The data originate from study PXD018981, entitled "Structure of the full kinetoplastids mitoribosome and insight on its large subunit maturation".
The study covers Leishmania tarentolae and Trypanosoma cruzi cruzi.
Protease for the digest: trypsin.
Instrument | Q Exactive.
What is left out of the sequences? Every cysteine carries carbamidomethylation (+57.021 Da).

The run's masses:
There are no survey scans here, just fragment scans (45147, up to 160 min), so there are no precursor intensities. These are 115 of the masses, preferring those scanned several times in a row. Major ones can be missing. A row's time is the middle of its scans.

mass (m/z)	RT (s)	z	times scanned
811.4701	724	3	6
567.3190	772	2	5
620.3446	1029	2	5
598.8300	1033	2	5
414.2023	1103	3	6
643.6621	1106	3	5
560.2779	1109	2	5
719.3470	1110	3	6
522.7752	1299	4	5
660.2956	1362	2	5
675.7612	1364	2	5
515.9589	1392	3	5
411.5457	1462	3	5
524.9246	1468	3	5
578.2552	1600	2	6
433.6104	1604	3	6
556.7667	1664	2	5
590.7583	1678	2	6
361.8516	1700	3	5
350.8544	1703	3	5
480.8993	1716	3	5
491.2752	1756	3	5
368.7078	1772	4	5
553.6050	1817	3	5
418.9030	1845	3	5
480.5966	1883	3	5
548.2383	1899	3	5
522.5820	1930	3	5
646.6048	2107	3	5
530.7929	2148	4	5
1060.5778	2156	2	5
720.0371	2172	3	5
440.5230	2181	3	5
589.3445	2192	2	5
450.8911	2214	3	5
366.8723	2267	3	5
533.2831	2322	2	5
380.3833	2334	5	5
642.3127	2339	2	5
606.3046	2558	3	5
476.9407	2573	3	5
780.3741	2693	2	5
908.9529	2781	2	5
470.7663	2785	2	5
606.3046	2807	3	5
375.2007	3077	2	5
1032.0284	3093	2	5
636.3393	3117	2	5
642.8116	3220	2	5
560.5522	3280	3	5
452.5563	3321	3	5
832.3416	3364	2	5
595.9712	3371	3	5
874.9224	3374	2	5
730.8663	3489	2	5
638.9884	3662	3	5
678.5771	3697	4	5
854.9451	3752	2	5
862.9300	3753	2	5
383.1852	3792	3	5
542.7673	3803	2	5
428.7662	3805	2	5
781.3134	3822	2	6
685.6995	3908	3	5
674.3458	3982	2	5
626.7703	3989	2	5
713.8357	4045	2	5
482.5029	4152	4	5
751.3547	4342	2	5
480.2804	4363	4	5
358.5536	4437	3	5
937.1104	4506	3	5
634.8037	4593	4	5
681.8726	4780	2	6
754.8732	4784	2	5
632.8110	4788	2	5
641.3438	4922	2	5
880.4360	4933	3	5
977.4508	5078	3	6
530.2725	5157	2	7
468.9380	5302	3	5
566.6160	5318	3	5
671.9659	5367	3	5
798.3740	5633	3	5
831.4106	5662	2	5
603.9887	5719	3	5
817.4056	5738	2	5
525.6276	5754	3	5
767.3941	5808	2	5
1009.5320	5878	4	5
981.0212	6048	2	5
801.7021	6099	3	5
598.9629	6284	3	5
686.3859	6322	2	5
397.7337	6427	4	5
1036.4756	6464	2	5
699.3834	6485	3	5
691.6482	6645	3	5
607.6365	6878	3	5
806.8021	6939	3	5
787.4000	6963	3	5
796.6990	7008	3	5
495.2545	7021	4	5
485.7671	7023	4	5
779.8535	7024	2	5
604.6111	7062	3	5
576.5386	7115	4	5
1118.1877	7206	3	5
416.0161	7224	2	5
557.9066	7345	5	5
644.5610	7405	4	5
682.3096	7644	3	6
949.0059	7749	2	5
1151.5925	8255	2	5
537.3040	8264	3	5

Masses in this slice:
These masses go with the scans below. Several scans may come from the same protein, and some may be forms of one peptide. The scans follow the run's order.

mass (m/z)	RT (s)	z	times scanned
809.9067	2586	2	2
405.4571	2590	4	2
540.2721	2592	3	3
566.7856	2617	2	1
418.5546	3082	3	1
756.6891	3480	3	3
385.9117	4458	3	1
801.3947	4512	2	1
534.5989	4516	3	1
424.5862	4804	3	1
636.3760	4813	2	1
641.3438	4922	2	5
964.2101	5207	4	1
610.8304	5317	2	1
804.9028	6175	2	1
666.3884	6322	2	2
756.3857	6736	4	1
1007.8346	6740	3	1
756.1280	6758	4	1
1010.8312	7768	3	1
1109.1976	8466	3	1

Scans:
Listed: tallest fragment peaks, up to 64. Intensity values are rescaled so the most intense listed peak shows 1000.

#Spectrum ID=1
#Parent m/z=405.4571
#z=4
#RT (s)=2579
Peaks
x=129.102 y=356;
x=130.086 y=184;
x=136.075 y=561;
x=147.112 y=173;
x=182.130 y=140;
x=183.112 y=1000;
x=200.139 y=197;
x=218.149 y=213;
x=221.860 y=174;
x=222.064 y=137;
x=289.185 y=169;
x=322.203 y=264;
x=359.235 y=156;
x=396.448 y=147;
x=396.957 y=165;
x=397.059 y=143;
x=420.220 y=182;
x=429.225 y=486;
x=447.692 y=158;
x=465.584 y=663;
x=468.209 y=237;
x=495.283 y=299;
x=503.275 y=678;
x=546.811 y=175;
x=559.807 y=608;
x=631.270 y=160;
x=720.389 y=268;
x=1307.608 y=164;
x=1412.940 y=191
Best match: QVEEYLHSKDTAAK
Certainty: 0.90
Assignments:
imm(Y) 136.075
y8++ 429.225
y1-H2O 129.102
y7 720.389
b4-H2O 468.209
y2 218.149
a2 200.139
y1-NH3 130.086
y8-H2O++ 420.220
y1 147.112
y3 289.185
b5-H2O 631.270

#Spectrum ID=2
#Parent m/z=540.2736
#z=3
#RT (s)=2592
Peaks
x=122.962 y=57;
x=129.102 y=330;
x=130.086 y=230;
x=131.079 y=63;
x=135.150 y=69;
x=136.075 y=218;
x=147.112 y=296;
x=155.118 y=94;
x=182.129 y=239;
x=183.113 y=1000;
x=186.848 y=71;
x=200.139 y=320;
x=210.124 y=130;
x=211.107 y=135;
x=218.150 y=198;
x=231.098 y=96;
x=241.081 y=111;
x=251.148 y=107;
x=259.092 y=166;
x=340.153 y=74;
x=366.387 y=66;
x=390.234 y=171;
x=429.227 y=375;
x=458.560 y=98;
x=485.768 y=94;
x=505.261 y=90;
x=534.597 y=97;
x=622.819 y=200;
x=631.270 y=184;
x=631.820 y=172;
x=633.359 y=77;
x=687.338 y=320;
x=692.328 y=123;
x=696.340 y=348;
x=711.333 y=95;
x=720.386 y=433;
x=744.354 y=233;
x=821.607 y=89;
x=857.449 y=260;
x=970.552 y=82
The same neutral mass as scan 1, in a different charge state and at about the same time. Recurring here: that scan's y1, y2, y7 and y8++.
Best match: QVEEYLHSKDTAAK
Certainty: 0.99
Assignments:
y7 720.386
y8++ 429.227
y12++ 696.340
y1-H2O 129.102
a2 200.139
y12-H2O++ 687.338
y1 147.112
y8 857.449
b6-H2O 744.354
y1-NH3 130.086
imm(Y) 136.075
y11-H2O++ 622.819
y2 218.150
b5-H2O 631.270
y11++ 631.820
y4 390.234
internal EE 259.092
b2-NH3 211.107
b2-H2O 210.124
b12-H2O++ 692.328
internal EE-H2O 241.081
internal LH 251.148
prec-NH3+++ 534.597
internal EE-CO 231.098
y9++ 485.768
y5 505.261
y6 633.359
b3-NH3 340.153

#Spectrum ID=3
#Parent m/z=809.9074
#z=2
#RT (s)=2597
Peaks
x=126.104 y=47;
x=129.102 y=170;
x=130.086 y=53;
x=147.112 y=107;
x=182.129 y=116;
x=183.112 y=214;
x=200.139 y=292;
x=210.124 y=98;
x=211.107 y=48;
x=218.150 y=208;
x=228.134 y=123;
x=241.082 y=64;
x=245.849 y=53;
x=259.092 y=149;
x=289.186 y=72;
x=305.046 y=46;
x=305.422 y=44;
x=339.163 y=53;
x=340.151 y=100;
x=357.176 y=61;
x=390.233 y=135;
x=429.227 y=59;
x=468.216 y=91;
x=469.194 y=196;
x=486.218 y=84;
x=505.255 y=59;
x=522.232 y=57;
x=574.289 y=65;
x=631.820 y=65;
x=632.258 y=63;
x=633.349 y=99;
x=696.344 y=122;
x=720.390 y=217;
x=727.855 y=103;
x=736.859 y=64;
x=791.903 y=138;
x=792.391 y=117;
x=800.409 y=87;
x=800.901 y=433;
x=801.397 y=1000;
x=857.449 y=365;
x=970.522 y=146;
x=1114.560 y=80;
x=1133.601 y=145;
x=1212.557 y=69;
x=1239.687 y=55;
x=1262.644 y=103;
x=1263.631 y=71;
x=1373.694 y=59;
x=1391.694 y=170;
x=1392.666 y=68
The same neutral mass as scan 1, at another charge and at about the same time. Shared peaks include scan 1's y1, y2, y3, y7 and y8++.
Best match: QVEEYLHSKDTAAK
Certainty: 0.99
Assignments:
prec-NH3++ 801.397
prec-H2O++ 800.901
y8 857.449
a2 200.139
y7 720.390
y2 218.150
b4-NH3 469.194
y12 1391.694
y1-H2O 129.102
internal EE 259.092
y9 970.522
y10 1133.601
y4 390.233
b2 228.134
y12++ 696.344
y1 147.112
y11 1262.644
b13-H2O++ 727.855
b3-NH3 340.151
y6 633.349
b2-H2O 210.124
b4-H2O 468.216
b4 486.218
b9 1114.560
y3 289.186
b10-NH3 1212.557
y11++ 631.820
internal EE-H2O 241.082
b13++ 736.859
b5-NH3 632.258
b3 357.176
y8++ 429.227
y5 505.255
y1-NH3 130.086
b3-H2O 339.163
b2-NH3 211.107

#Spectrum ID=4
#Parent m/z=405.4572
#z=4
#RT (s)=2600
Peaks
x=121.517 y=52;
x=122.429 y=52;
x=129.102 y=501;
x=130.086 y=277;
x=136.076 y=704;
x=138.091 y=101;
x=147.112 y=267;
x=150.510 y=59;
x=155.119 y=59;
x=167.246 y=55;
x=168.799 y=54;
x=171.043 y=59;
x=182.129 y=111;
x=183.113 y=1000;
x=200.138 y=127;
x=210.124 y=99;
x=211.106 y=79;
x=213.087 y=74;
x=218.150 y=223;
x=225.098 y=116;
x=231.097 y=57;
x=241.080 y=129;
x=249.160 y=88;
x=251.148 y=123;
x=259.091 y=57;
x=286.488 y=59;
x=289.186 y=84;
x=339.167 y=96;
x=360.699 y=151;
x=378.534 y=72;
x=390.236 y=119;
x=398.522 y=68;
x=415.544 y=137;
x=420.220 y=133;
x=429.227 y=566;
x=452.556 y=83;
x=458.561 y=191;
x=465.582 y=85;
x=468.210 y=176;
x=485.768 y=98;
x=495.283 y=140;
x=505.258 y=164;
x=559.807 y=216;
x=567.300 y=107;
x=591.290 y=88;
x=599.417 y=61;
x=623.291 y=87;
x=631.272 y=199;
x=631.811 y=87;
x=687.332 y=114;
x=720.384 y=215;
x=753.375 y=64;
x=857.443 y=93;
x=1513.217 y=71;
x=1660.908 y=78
The same precursor as scan 1 and at about the same time. Shared peaks include scan 1's y1, y2, y3, y7 and y8++.
Best match: QVEEYLHSKDTAAK
Certainty: 0.99
Assignments:
imm(Y) 136.076
y8++ 429.227
y1-H2O 129.102
y1-NH3 130.086
y1 147.112
y2 218.150
y7 720.384
b5-H2O 631.272
b4-H2O 468.210
y5 505.258
y7++ 360.699
y8-H2O++ 420.220
internal EE-H2O 241.080
a2 200.138
internal LH 251.148
y4 390.236
internal HS 225.098
y12-H2O++ 687.332
y10++ 567.300
b2-H2O 210.124
y9++ 485.768
b3-H2O 339.167
y8 857.443
y11++ 631.811
y3 289.186
b2-NH3 211.106
y10+++ 378.534
y8+++ 286.488
internal EE-CO 231.097
internal EE 259.091

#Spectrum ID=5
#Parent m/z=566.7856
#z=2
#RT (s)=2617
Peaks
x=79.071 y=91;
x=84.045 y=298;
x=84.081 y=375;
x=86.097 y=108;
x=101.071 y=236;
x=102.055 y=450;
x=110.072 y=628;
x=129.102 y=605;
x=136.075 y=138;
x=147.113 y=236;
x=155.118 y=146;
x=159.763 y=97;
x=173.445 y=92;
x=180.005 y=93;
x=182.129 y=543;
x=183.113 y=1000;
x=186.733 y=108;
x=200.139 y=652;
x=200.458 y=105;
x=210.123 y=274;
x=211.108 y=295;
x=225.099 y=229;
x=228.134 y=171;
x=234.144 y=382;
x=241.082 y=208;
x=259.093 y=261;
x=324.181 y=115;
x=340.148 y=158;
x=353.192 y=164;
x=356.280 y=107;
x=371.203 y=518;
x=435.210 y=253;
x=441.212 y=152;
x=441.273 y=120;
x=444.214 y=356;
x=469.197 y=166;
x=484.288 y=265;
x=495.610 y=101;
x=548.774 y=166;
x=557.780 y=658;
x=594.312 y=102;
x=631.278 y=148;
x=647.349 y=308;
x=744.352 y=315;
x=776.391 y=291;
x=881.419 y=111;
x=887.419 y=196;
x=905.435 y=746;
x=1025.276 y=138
Against scan 2, this peptide measures about 486.24 Da lighter. Shared peaks include scan 2's y1. Shifted by that mass: scan 2's y7 to 234.144 (y2 here), y8 to 371.203 (y3 here).
Best match: QVEEYLHSK
Certainty: 0.99
Assignments:
y7 905.435
prec-H2O++ 557.780
a2 200.139
imm(H) 110.072
y1-H2O 129.102
y3 371.203
imm(E) 102.055
y2 234.144
imm(K-NH3) 84.081
y7-H2O++ 444.214
b6-H2O 744.352
y5 647.349
imm(E-H2O) 84.045
b2-NH3 211.108
y6 776.391
b2-H2O 210.123
y4 484.288
internal EE 259.093
a1 101.071
y1 147.113
internal HS 225.099
internal EE-H2O 241.082
y7-H2O 887.419
b2 228.134
b4-NH3 469.197
y3-H2O 353.192
b3-NH3 340.148
b7-H2O++ 441.212
imm(Y) 136.075
y5++ 324.181
b7-H2O 881.419
imm(L/I) 86.097

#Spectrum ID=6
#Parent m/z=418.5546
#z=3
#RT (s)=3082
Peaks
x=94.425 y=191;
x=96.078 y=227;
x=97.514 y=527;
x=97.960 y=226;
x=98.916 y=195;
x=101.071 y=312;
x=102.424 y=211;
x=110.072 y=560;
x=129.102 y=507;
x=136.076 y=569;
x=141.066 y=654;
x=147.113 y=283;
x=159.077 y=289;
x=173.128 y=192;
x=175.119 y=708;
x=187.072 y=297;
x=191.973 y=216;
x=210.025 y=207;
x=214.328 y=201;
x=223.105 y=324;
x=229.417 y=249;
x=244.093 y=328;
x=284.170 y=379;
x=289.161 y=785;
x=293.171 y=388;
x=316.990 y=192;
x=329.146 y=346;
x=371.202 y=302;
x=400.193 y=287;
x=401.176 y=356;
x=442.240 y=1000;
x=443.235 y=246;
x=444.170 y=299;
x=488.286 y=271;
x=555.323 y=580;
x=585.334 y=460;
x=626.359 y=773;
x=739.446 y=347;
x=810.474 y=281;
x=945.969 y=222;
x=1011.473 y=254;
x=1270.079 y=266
Best match: ADQEALAIASHK
Certainty: 0.99
Assignments:
y4 442.240
y6 626.359
y5 555.323
imm(H) 110.072
y1-H2O 129.102
y2 284.170
y7 739.446
internal QEA 329.146
imm(Q) 101.071
y3 371.202
b4 444.170
b2 187.072
a2 159.077
y1 147.113
y8 810.474

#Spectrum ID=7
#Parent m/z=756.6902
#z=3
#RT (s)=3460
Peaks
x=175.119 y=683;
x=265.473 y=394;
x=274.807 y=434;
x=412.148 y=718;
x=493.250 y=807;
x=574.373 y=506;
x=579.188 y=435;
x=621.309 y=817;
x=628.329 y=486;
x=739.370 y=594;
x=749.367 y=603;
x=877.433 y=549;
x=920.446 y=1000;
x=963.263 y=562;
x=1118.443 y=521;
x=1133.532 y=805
Best match: N(+0.98)GGQAPPQQQQQQQQQGGFGR
Certainty: 0.75
Other possibilities: NGGQ(+0.98)APPQQQQQQQQQGGFGR 0.10
Assignments, taking the likeliest candidate:
y16++ 920.446
y6 621.309
y5 493.250
y10 1133.532
b5-NH3 412.148
y1 175.119
y7 749.367
y8 877.433

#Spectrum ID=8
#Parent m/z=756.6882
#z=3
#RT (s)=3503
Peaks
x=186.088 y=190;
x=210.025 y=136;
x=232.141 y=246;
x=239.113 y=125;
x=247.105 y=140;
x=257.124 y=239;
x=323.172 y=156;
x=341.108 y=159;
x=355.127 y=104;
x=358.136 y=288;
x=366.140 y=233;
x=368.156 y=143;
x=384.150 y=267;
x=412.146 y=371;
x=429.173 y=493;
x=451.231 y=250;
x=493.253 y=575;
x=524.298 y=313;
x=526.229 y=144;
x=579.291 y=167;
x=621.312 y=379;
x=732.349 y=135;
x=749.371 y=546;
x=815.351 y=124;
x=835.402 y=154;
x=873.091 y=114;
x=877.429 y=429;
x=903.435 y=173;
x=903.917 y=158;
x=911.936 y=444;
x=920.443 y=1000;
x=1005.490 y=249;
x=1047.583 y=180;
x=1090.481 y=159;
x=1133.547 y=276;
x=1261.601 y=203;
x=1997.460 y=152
Best match: N(+0.98)GGQAPPQQQQQQQQQGGFGR
Certainty: 0.85
Assignments:
y16++ 920.443
y5 493.253
y7 749.371
b5 429.173
y16-NH3++ 911.936
y8 877.429
y6 621.312
b5-NH3 412.146
b4 358.136
y10 1133.547
internal PPQQ 451.231
y9 1005.490
y2 232.141
internal QQ 257.124
y11 1261.601
internal GQ 186.088
internal PPQQQ 579.291
b4-NH3 341.108
internal PPQ 323.172
b6 526.229
y7-NH3 732.349

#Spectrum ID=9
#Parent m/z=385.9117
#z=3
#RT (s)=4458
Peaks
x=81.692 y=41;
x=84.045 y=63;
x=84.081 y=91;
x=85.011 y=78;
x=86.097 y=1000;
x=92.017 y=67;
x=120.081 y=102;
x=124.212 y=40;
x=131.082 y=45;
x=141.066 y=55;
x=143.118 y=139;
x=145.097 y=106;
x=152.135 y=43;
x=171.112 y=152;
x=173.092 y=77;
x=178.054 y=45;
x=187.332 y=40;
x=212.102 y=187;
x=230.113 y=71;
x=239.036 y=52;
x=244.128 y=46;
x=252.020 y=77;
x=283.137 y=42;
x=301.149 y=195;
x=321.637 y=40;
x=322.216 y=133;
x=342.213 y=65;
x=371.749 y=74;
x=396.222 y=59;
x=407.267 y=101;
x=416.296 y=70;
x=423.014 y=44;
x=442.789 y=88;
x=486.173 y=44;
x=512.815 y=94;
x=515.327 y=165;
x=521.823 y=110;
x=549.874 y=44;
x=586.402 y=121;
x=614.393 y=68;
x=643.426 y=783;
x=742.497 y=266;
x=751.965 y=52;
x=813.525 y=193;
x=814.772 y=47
Best match: LGTAAVGGLLRK
Certainty: 0.99
Assignments:
imm(L/I) 86.097
y6 643.426
y7 742.497
internal GTAA 301.149
y8 813.525
internal GTA-H2O 212.102
b2 171.112
a2 143.118
y6++ 322.216
y5 586.402
y11++ 521.823
internal TA-CO 145.097
y8++ 407.267
y11-H2O++ 512.815
imm(K-NH3) 84.081
y9++ 442.789
internal TA 173.092
y7++ 371.749
internal GTA 230.113
y3 416.296
b5-H2O 396.222
internal TAA 244.128

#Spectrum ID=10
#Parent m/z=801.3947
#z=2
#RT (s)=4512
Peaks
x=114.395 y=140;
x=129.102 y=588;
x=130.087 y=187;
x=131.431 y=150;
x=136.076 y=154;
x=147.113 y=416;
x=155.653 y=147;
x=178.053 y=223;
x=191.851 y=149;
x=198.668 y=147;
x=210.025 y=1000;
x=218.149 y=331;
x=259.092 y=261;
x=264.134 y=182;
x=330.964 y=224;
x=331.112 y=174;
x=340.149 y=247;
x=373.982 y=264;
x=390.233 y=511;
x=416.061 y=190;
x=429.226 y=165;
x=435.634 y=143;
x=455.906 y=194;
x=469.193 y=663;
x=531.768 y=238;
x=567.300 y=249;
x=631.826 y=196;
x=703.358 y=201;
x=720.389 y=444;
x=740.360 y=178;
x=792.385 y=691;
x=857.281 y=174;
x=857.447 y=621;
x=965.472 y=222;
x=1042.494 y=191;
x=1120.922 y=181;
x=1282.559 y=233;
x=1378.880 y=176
Relative to scan 2, this peptide measures about 17.02 Da lighter. Recurring here: scan 2's y1, y2, y4, y7, y8, y8++ and y11++.
Best match: (-17.03)-QVEEYLHSKDTAAK
Certainty: 0.99
Assignments:
prec-H2O++ 792.385
b4 469.193
y8 857.447
y1-H2O 129.102
y4 390.233
y7 720.389
y1 147.113
y2 218.149
internal EE 259.092
y10++ 567.300
b3 340.149
y7-NH3 703.358
y11++ 631.826
y1-NH3 130.087
y8++ 429.226
imm(Y) 136.076

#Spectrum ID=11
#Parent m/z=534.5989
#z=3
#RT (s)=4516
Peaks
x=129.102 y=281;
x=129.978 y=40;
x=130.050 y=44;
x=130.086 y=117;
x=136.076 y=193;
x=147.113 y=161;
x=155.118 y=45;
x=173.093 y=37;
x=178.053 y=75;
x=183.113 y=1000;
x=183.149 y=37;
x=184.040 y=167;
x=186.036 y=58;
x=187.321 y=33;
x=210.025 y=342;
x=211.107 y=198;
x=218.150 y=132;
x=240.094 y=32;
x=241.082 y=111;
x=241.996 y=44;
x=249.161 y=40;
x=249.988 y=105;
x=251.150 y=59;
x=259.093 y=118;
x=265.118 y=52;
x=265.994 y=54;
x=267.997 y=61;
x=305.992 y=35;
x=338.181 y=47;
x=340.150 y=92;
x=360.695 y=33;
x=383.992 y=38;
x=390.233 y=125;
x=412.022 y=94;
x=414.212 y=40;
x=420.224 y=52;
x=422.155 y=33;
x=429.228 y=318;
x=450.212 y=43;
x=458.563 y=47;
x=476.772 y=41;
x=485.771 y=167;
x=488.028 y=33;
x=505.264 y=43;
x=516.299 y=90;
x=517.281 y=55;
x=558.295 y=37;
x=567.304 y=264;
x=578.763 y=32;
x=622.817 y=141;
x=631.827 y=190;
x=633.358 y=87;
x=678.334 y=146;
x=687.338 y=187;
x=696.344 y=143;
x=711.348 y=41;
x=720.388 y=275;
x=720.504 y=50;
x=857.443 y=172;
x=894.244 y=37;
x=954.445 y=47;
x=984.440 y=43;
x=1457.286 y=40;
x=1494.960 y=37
The same neutral mass as scan 10, in a different charge state and at about the same time. Recurring here: that scan's y1, y2, y4, y7, y8, y8++, y10++ and y11++.
Best match: (-17.03)-QVEEYLHSKDTAAK
Certainty: 0.99
Assignments:
a2 183.113
y8++ 429.228
y1-H2O 129.102
y7 720.388
y10++ 567.304
b2 211.107
imm(Y) 136.076
y11++ 631.827
y12-H2O++ 687.338
y8 857.443
y9++ 485.771
y1 147.113
y12++ 696.344
y11-H2O++ 622.817
y2 218.150
y4 390.233
internal EE 259.093
y1-NH3 130.086
internal EE-H2O 241.082
b3 340.150
y6 633.358
internal LH 251.150
y8-H2O++ 420.224
internal LHS 338.181
y5 505.264
y9-H2O++ 476.772
internal YLH 414.212
y10-H2O++ 558.295
internal TA 173.093
internal EEY 422.155
y7++ 360.695

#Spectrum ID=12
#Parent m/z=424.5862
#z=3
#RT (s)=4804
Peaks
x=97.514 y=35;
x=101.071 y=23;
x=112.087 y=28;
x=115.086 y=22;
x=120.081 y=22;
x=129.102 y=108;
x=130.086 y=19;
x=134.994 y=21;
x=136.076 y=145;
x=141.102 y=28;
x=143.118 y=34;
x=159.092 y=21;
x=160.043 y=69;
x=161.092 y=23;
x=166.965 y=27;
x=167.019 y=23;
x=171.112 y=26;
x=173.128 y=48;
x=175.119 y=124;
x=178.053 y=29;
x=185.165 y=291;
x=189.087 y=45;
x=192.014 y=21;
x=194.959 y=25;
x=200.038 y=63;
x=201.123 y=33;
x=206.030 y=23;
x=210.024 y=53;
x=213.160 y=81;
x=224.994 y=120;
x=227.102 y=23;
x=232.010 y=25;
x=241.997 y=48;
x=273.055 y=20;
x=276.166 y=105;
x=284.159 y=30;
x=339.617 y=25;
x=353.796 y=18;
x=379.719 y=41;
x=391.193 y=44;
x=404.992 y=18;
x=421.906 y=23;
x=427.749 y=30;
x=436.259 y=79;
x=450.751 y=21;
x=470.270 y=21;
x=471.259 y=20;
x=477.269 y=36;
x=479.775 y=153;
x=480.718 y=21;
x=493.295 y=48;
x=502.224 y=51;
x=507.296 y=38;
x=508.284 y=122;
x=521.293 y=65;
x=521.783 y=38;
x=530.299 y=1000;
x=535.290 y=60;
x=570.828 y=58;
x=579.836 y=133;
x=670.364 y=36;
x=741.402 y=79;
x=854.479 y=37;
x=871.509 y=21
Best match: LVTSLANELRR
Certainty: 0.99
Assignments:
y9++ 530.299
a2 185.165
y8++ 479.775
y10++ 579.836
y1 175.119
b2 213.160
y6-NH3 741.402
y7++ 436.259
y9-H2O++ 521.293
y10-H2O++ 570.828
internal VT-CO 173.128
internal TS 189.087
y6++ 379.719
y9-NH3++ 521.783
y7-NH3 854.479
y5-NH3 670.364
internal VT 201.123
y7-NH3++ 427.749
imm(R-NH3) 112.087
internal TS-CO 161.092
y7 871.509
y8-NH3++ 471.259

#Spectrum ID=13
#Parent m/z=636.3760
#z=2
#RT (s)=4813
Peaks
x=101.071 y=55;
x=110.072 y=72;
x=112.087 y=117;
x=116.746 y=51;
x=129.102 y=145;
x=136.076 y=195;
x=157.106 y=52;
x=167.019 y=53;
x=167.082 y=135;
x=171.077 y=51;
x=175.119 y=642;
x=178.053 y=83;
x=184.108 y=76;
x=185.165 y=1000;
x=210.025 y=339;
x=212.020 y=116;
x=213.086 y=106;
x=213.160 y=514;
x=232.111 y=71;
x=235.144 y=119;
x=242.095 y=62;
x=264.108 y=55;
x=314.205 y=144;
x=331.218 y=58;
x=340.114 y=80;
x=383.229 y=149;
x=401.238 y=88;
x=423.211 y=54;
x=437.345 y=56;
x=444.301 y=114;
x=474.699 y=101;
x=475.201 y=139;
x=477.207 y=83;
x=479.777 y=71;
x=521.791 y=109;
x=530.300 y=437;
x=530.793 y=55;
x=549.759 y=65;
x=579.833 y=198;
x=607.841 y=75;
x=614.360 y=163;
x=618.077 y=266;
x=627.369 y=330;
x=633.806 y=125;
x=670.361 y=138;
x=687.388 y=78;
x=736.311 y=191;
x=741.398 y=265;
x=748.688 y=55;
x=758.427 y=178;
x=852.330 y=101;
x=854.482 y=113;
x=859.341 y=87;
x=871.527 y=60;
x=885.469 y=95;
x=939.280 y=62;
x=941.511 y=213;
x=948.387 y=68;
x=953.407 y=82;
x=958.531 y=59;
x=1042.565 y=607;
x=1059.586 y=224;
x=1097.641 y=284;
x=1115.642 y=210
The same neutral mass as scan 12, at another charge and at about the same time. Shared peaks include that scan's b2, y1, y8++, y9++ and y10++.
Best match: LVTSLANELRR
Certainty: 0.99
Assignments:
a2 185.165
y1 175.119
y9-NH3 1042.565
b2 213.160
y9++ 530.300
prec-H2O++ 627.369
b10 1097.641
y6-NH3 741.398
y9 1059.586
y8-NH3 941.511
y10++ 579.833
y6 758.427
b4-H2O 383.229
b3 314.205
y5-NH3 670.361
imm(R-NH3) 112.087
y3 444.301
y7-NH3 854.482
y9-NH3++ 521.791
b4 401.238
y5 687.388
y8++ 479.777
y8 958.531
y2 331.218

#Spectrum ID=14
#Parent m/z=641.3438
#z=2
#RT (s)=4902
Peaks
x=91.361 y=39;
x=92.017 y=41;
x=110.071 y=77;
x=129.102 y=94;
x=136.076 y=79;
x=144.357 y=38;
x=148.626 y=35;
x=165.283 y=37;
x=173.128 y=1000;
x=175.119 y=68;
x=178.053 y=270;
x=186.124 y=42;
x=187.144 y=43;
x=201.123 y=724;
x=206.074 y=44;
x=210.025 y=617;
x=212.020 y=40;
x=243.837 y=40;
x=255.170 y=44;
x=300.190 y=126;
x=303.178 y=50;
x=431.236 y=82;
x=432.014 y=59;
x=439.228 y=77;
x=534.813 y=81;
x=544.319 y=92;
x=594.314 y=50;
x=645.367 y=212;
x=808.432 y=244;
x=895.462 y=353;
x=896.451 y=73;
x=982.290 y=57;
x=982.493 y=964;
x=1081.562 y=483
Best match: SIVSSYTLQQR
Certainty: 0.99
Assignments:
a2 173.128
y8 982.493
b2 201.123
y9 1081.562
y7 895.462
y6 808.432
y5 645.367
b3 300.190
y4 544.319
y3 431.236
imm(Y) 136.076
y7-H2O++ 439.228
y1 175.119
y2 303.178

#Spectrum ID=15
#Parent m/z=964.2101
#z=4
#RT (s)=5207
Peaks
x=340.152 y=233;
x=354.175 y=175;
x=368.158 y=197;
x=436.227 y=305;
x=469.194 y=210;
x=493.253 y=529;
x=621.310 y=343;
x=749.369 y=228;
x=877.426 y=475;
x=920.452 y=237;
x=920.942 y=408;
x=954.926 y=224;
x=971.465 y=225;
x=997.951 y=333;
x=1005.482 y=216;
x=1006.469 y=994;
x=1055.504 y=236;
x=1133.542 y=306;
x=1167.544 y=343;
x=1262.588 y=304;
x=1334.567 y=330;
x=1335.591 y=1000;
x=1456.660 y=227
Best match: QVEEYLHSKDSAAKN(+0.98)GGQAPPQQQQQQQQQGGFGR
Certainty: 0.20
Other possibilities: QVEEYLHSKDSAAKNGGQAPPQQQQ(+0.98)QQQQQGGFGR 0.15; Q(+0.98)VEEYLHSKDSAAKNGGQAPPQQQQQQQQQGGFGR 0.05
Assignments, taking the likeliest candidate:
y5 493.253
y8 877.426
y6 621.310
y10 1133.542
y4 436.227
y16++ 920.452
b3-NH3 340.152
y7 749.369
y9 1005.482
b4-NH3 469.194
internal PQQ 354.175

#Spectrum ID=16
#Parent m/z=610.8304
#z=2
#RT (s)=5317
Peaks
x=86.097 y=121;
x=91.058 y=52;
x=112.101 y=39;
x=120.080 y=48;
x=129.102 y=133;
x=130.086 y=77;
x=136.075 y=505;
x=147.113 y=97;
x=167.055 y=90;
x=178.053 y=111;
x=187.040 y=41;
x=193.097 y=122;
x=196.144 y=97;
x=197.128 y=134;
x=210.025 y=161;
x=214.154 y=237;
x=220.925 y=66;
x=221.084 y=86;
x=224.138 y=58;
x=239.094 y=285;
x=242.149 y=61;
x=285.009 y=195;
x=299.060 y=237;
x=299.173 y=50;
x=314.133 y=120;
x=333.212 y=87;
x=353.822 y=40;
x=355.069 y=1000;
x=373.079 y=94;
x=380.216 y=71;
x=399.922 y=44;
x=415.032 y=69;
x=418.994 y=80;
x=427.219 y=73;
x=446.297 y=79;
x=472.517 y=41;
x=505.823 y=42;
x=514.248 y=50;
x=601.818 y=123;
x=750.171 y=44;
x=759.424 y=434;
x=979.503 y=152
Best match: QLGYPTDISVK
Certainty: 0.99
Assignments:
imm(Y) 136.075
y7 759.424
a2 214.154
y9 979.503
y1-H2O 129.102
prec-H2O++ 601.818
imm(L/I) 86.097
internal PTD 314.133
y1 147.113
y3 333.212
y4 446.297
y1-NH3 130.086
internal PTDI 427.219
y7++ 380.216
b2 242.149
b2-H2O 224.138
b3 299.173
internal PTDIS 514.248

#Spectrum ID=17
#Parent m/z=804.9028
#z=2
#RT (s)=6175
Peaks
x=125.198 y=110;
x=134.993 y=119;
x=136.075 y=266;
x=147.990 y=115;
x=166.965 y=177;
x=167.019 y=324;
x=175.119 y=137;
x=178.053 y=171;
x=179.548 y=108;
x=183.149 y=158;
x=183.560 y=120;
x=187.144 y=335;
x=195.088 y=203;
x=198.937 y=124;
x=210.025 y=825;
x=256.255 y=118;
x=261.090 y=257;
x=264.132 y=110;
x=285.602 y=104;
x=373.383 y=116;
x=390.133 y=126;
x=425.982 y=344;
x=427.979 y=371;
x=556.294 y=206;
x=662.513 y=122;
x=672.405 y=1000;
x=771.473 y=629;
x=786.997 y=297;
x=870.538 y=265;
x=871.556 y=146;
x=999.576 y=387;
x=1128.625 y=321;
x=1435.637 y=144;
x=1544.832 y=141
Best match: GYMEEEVVPVTVTR
Certainty: 0.90
Assignments:
y6 672.405
y7 771.473
y9 999.576
y10 1128.625
imm(Y) 136.075
y8 870.538
y1 175.119
internal MEE 390.133

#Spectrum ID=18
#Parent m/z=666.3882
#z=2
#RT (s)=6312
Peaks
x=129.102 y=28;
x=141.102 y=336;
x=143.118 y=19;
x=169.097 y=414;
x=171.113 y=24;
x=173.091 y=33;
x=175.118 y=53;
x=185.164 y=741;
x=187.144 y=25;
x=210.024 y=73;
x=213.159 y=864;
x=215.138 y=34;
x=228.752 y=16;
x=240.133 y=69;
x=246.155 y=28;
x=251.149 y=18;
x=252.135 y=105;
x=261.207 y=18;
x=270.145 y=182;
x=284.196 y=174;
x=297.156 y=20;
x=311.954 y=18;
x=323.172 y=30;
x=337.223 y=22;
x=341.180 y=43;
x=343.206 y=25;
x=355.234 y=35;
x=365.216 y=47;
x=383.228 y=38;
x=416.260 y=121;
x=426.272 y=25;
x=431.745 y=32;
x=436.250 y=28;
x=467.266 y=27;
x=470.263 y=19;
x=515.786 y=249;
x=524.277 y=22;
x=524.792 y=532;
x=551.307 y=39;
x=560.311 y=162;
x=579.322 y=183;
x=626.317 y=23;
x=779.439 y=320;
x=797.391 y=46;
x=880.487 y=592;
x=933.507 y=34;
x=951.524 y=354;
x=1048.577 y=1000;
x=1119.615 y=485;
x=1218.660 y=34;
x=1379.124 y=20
Best match: LVAPATLSYGLAR
Certainty: 0.99
Assignments:
y10 1048.577
b2 213.159
a2 185.164
y8 880.487
y10++ 524.792
y11 1119.615
internal AP 169.097
y9 951.524
internal AP-CO 141.102
y7 779.439
y10-H2O++ 515.786
y5 579.322
internal PAT 270.145
b3 284.196
y11++ 560.311
y4 416.260
internal PAT-H2O 252.135
internal APA 240.133
y1 175.118
internal APAT 341.180
y11-H2O++ 551.307
internal PATL 383.228
y9-H2O 933.507
internal TL 215.138
internal AT 173.091
y8-H2O++ 431.745
y2 246.155
internal TL-CO 187.144
internal VA 171.113
internal PATLS 470.263
internal VA-CO 143.118

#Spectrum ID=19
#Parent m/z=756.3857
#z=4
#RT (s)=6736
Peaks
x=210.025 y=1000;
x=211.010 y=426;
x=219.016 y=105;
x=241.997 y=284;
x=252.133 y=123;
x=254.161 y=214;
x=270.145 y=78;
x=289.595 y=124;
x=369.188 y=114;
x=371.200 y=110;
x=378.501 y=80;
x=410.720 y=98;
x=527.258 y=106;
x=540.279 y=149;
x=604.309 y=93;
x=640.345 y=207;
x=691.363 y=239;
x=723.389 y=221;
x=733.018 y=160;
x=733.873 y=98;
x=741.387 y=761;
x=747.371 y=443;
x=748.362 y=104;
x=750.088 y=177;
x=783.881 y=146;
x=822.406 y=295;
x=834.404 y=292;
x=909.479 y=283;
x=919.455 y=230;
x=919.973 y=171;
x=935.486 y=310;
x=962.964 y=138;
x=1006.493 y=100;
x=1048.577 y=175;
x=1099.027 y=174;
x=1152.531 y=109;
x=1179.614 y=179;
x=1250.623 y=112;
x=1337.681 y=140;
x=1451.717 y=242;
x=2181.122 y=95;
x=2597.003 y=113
Best match: RPN(+0.98)GTITPATSSGLTDGGSAMLLMSEEKAK picked at isotope +1
Certainty: 0.90
Assignments:
b7 741.387
y8 935.486
y7 822.406
y16++ 834.404
b9 909.479
y14 1451.717
y6 691.363
y18++ 919.455
b7-H2O 723.389
b2 254.161
b6 640.345
y10 1179.614
y9 1048.577
b11-H2O++ 540.279
y15++ 783.881
y12 1337.681
y19++ 962.964
internal TPA-H2O 252.133
b3 369.188
b7++ 371.200
b5 527.258
y20++ 1006.493
b8-H2O++ 410.720
internal TPA 270.145

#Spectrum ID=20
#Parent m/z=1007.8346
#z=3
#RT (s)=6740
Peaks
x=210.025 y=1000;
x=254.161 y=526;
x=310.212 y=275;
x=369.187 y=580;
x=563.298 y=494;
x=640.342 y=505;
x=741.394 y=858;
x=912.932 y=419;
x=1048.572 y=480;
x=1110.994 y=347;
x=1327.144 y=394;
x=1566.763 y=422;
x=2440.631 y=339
Best match: RPN(+0.98)GTITPATSSGLTDGGSAMLLMSEEKAK
Certainty: 0.55
Assignments:
b7 741.394
b3 369.187
b2 254.161
b6 640.342
y9 1048.572
y15 1566.763
b20-H2O++ 912.932
y27++ 1327.144

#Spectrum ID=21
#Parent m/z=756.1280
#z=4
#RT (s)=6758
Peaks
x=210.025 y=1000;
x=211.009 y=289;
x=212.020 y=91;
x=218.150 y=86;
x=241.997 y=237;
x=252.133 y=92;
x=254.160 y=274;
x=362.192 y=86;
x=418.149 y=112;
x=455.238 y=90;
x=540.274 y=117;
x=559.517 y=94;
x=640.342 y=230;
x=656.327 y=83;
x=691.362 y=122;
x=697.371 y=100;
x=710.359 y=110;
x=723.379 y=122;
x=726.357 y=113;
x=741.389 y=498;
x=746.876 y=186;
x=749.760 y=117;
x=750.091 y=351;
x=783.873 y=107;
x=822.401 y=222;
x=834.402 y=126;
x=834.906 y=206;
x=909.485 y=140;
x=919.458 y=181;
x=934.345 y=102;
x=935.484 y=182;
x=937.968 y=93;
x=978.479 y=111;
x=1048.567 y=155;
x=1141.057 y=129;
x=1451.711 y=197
Best match: RPN(+0.98)GTITPATSSGLTDGGSAMLLMSEEKAK
Certainty: 0.85
Assignments:
b7 741.389
b2 254.160
b6 640.342
y7 822.401
y16++ isotope 834.906
y14 1451.711
y8 935.484
y18++ 919.458
y9 1048.567
b9 909.485
y23++ 1141.057
y16++ 834.402
y6 691.362
b7-H2O 723.379
b11-H2O++ 540.274
y14++ 726.357
y15++ 783.873
b9++ 455.238
y2 218.150
b7-H2O++ 362.192

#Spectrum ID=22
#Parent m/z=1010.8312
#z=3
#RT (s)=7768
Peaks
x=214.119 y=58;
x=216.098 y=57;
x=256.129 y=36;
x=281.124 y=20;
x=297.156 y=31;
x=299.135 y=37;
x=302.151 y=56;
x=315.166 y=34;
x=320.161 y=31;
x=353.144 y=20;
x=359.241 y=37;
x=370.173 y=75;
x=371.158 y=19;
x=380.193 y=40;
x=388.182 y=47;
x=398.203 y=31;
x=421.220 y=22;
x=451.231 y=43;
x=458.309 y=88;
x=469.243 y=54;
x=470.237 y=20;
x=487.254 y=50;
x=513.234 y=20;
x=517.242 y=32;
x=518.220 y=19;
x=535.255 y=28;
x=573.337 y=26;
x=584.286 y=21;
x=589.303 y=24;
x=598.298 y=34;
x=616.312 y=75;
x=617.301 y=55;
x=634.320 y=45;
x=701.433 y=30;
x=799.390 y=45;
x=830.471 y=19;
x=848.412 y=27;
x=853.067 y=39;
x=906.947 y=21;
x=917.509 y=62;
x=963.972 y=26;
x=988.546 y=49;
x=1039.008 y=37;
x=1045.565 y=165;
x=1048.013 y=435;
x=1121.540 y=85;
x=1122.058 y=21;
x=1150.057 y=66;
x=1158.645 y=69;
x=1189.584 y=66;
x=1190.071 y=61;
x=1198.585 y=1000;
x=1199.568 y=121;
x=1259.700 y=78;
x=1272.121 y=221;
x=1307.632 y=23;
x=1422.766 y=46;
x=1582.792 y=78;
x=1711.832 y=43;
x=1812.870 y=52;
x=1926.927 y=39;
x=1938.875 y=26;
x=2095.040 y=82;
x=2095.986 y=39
Best match: VNTTAFPGFPANTECYTLGASEKDVALR picked at isotope +1
Certainty: 0.99
Assignments:
y22++ 1198.585
y19++ 1048.013
y23++ 1272.121
y10 1045.565
y4 458.309
y20++ 1121.540
y12 1259.700
y14 1582.792
b6-H2O 616.312
y11 1158.645
y22-H2O++ 1189.584
y21++ 1150.057
y8 917.509
y22-NH3++ 1190.071
b2 214.119
internal NT 216.098
internal FPG 302.151
b6-NH3 617.301
b5-H2O 469.243
y16 1812.870
b5 487.254
y9 988.546
internal NTTA 388.182
y13 1422.766
b6 634.320
y15 1711.832
y17 1926.927
y3 359.241
y19-H2O++ 1039.008
b3 315.166
internal TAF 320.161
b3-H2O 297.156
b4-H2O 398.203
y6 701.433
y5 573.337
y17++ 963.972
y24++ 1307.632
y16++ 906.947
internal PGFPAN 584.286
internal PANTE 513.234
y7 830.471

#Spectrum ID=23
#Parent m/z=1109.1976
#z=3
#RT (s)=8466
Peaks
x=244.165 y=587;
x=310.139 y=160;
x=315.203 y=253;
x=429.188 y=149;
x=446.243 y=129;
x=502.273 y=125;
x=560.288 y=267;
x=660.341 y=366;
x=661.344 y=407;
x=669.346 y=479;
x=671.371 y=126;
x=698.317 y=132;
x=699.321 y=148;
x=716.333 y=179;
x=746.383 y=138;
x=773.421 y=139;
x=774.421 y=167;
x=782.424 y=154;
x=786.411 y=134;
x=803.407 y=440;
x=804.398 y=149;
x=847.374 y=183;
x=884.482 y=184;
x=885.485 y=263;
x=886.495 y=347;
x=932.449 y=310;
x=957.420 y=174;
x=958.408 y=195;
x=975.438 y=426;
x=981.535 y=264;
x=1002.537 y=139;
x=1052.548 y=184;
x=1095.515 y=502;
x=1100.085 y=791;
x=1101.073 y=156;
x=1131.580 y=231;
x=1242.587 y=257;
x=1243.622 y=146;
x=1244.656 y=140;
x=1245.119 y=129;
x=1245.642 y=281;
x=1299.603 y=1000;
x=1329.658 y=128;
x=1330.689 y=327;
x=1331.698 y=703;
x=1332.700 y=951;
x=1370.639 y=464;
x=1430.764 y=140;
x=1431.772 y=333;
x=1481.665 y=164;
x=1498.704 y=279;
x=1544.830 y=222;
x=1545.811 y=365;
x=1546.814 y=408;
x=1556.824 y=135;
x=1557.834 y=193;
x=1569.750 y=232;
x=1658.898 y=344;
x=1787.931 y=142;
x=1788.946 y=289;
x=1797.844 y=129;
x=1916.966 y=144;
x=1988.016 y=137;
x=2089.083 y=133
Best match: WNQSTVMQPETLLDLAQAGFYEGSVNMAPK
Certainty: 0.99
Assignments:
y12 1299.603
y2 244.165
y10 1095.515
internal PETLLD 669.346
y13 1370.639
y8 803.407
b8 975.438
y9 932.449
y14 1498.704
y5 560.288
y11 1242.587
y3 315.203
y15 1569.750
b8-NH3 958.408
b7 847.374
b6 716.333
b8-H2O 957.420
y14-NH3 1481.665
b3 429.188
y7 746.383
y4 446.243
y17 1797.844

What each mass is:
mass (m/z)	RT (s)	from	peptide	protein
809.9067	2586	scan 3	QVEEYLHSKDTAAK	a variant or close relative of RESC1/2 CYTH-like domain-containing protein (A0A7J6Y3Z2)
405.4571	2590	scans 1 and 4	QVEEYLHSKDTAAK	a variant or close relative of RESC1/2 CYTH-like domain-containing protein (A0A7J6Y3Z2)
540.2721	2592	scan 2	QVEEYLHSKDTAAK	a variant or close relative of RESC1/2 CYTH-like domain-containing protein (A0A7J6Y3Z2)
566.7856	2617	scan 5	QVEEYLHSK	RESC1/2 CYTH-like domain-containing protein (A0A7J6Y3Z2)
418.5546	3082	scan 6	ADQEALAIASHK	Putative thiolase protein-like protein (A0A2V2UNF4)
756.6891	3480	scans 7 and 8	N(+0.98)GGQAPPQQQQQQQQQGGFGR	RESC1/2 CYTH-like domain-containing protein (A0A7J6Y3Z2)
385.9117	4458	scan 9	LGTAAVGGLLRK	Putative thiolase protein-like protein (A0A2V2UNF4)
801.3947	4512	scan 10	(-17.03)-QVEEYLHSKDTAAK	a variant or close relative of RESC1/2 CYTH-like domain-containing protein (A0A7J6Y3Z2)
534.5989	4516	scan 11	(-17.03)-QVEEYLHSKDTAAK	a variant or close relative of RESC1/2 CYTH-like domain-containing protein (A0A7J6Y3Z2)
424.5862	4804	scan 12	LVTSLANELRR	Putative thiolase protein-like protein (A0A2V2UNF4)
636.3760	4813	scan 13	LVTSLANELRR	Putative thiolase protein-like protein (A0A2V2UNF4)
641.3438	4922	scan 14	SIVSSYTLQQR	RESC1/2 CYTH-like domain-containing protein (A0A7J6Y3Z2)
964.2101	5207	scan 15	QVEEYLHSKDSAAKN(+0.98)GGQAPPQQQQQQQQQGGFGR (only a guess)	RESC1/2 CYTH-like domain-containing protein (A0A7J6Y3Z2), if the peptide is right
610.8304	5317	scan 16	QLGYPTDISVK	Putative thiolase protein-like protein (A0A2V2UNF4)
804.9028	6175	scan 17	GYMEEEVVPVTVTR	Putative thiolase protein-like protein (A0A2V2UNF4)
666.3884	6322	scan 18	LVAPATLSYGLAR	Putative thiolase protein-like protein (A0A2V2UNF4)
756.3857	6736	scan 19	RPN(+0.98)GTITPATSSGLTDGGSAMLLMSEEKAK picked at isotope +1	Putative thiolase protein-like protein (A0A2V2UNF4)
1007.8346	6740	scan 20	RPN(+0.98)GTITPATSSGLTDGGSAMLLMSEEKAK (uncertain)	Putative thiolase protein-like protein (A0A2V2UNF4), if the peptide is right
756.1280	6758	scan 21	RPN(+0.98)GTITPATSSGLTDGGSAMLLMSEEKAK	Putative thiolase protein-like protein (A0A2V2UNF4)
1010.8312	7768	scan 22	VNTTAFPGFPANTECYTLGASEKDVALR picked at isotope +1	RESC1/2 CYTH-like domain-containing protein (A0A7J6Y3Z2)
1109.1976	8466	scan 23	WNQSTVMQPETLLDLAQAGFYEGSVNMAPK	RESC1/2 CYTH-like domain-containing protein (A0A7J6Y3Z2)

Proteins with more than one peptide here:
- Scans 1, 2, 3, 4, 5, 7, 8, 10, 11, 14, 22 and 23: 6 peptides of RESC1/2 CYTH-like domain-containing protein (ECC02_005753, A0A7J6Y3Z2, Trypanosoma cruzi) or of its close relatives. Scan 15 may belong here too.
- Scans 6, 9, 12, 13, 16, 17, 18, 19 and 21: 7 peptides of Putative thiolase protein-like protein (C4B63_140g28, A0A2V2UNF4, Trypanosoma cruzi). These scans cover residues 37-48, 131-143, 201-212, 221-234, 267-307 and 408-418 of its 447 residues. Scan 20 may belong here too.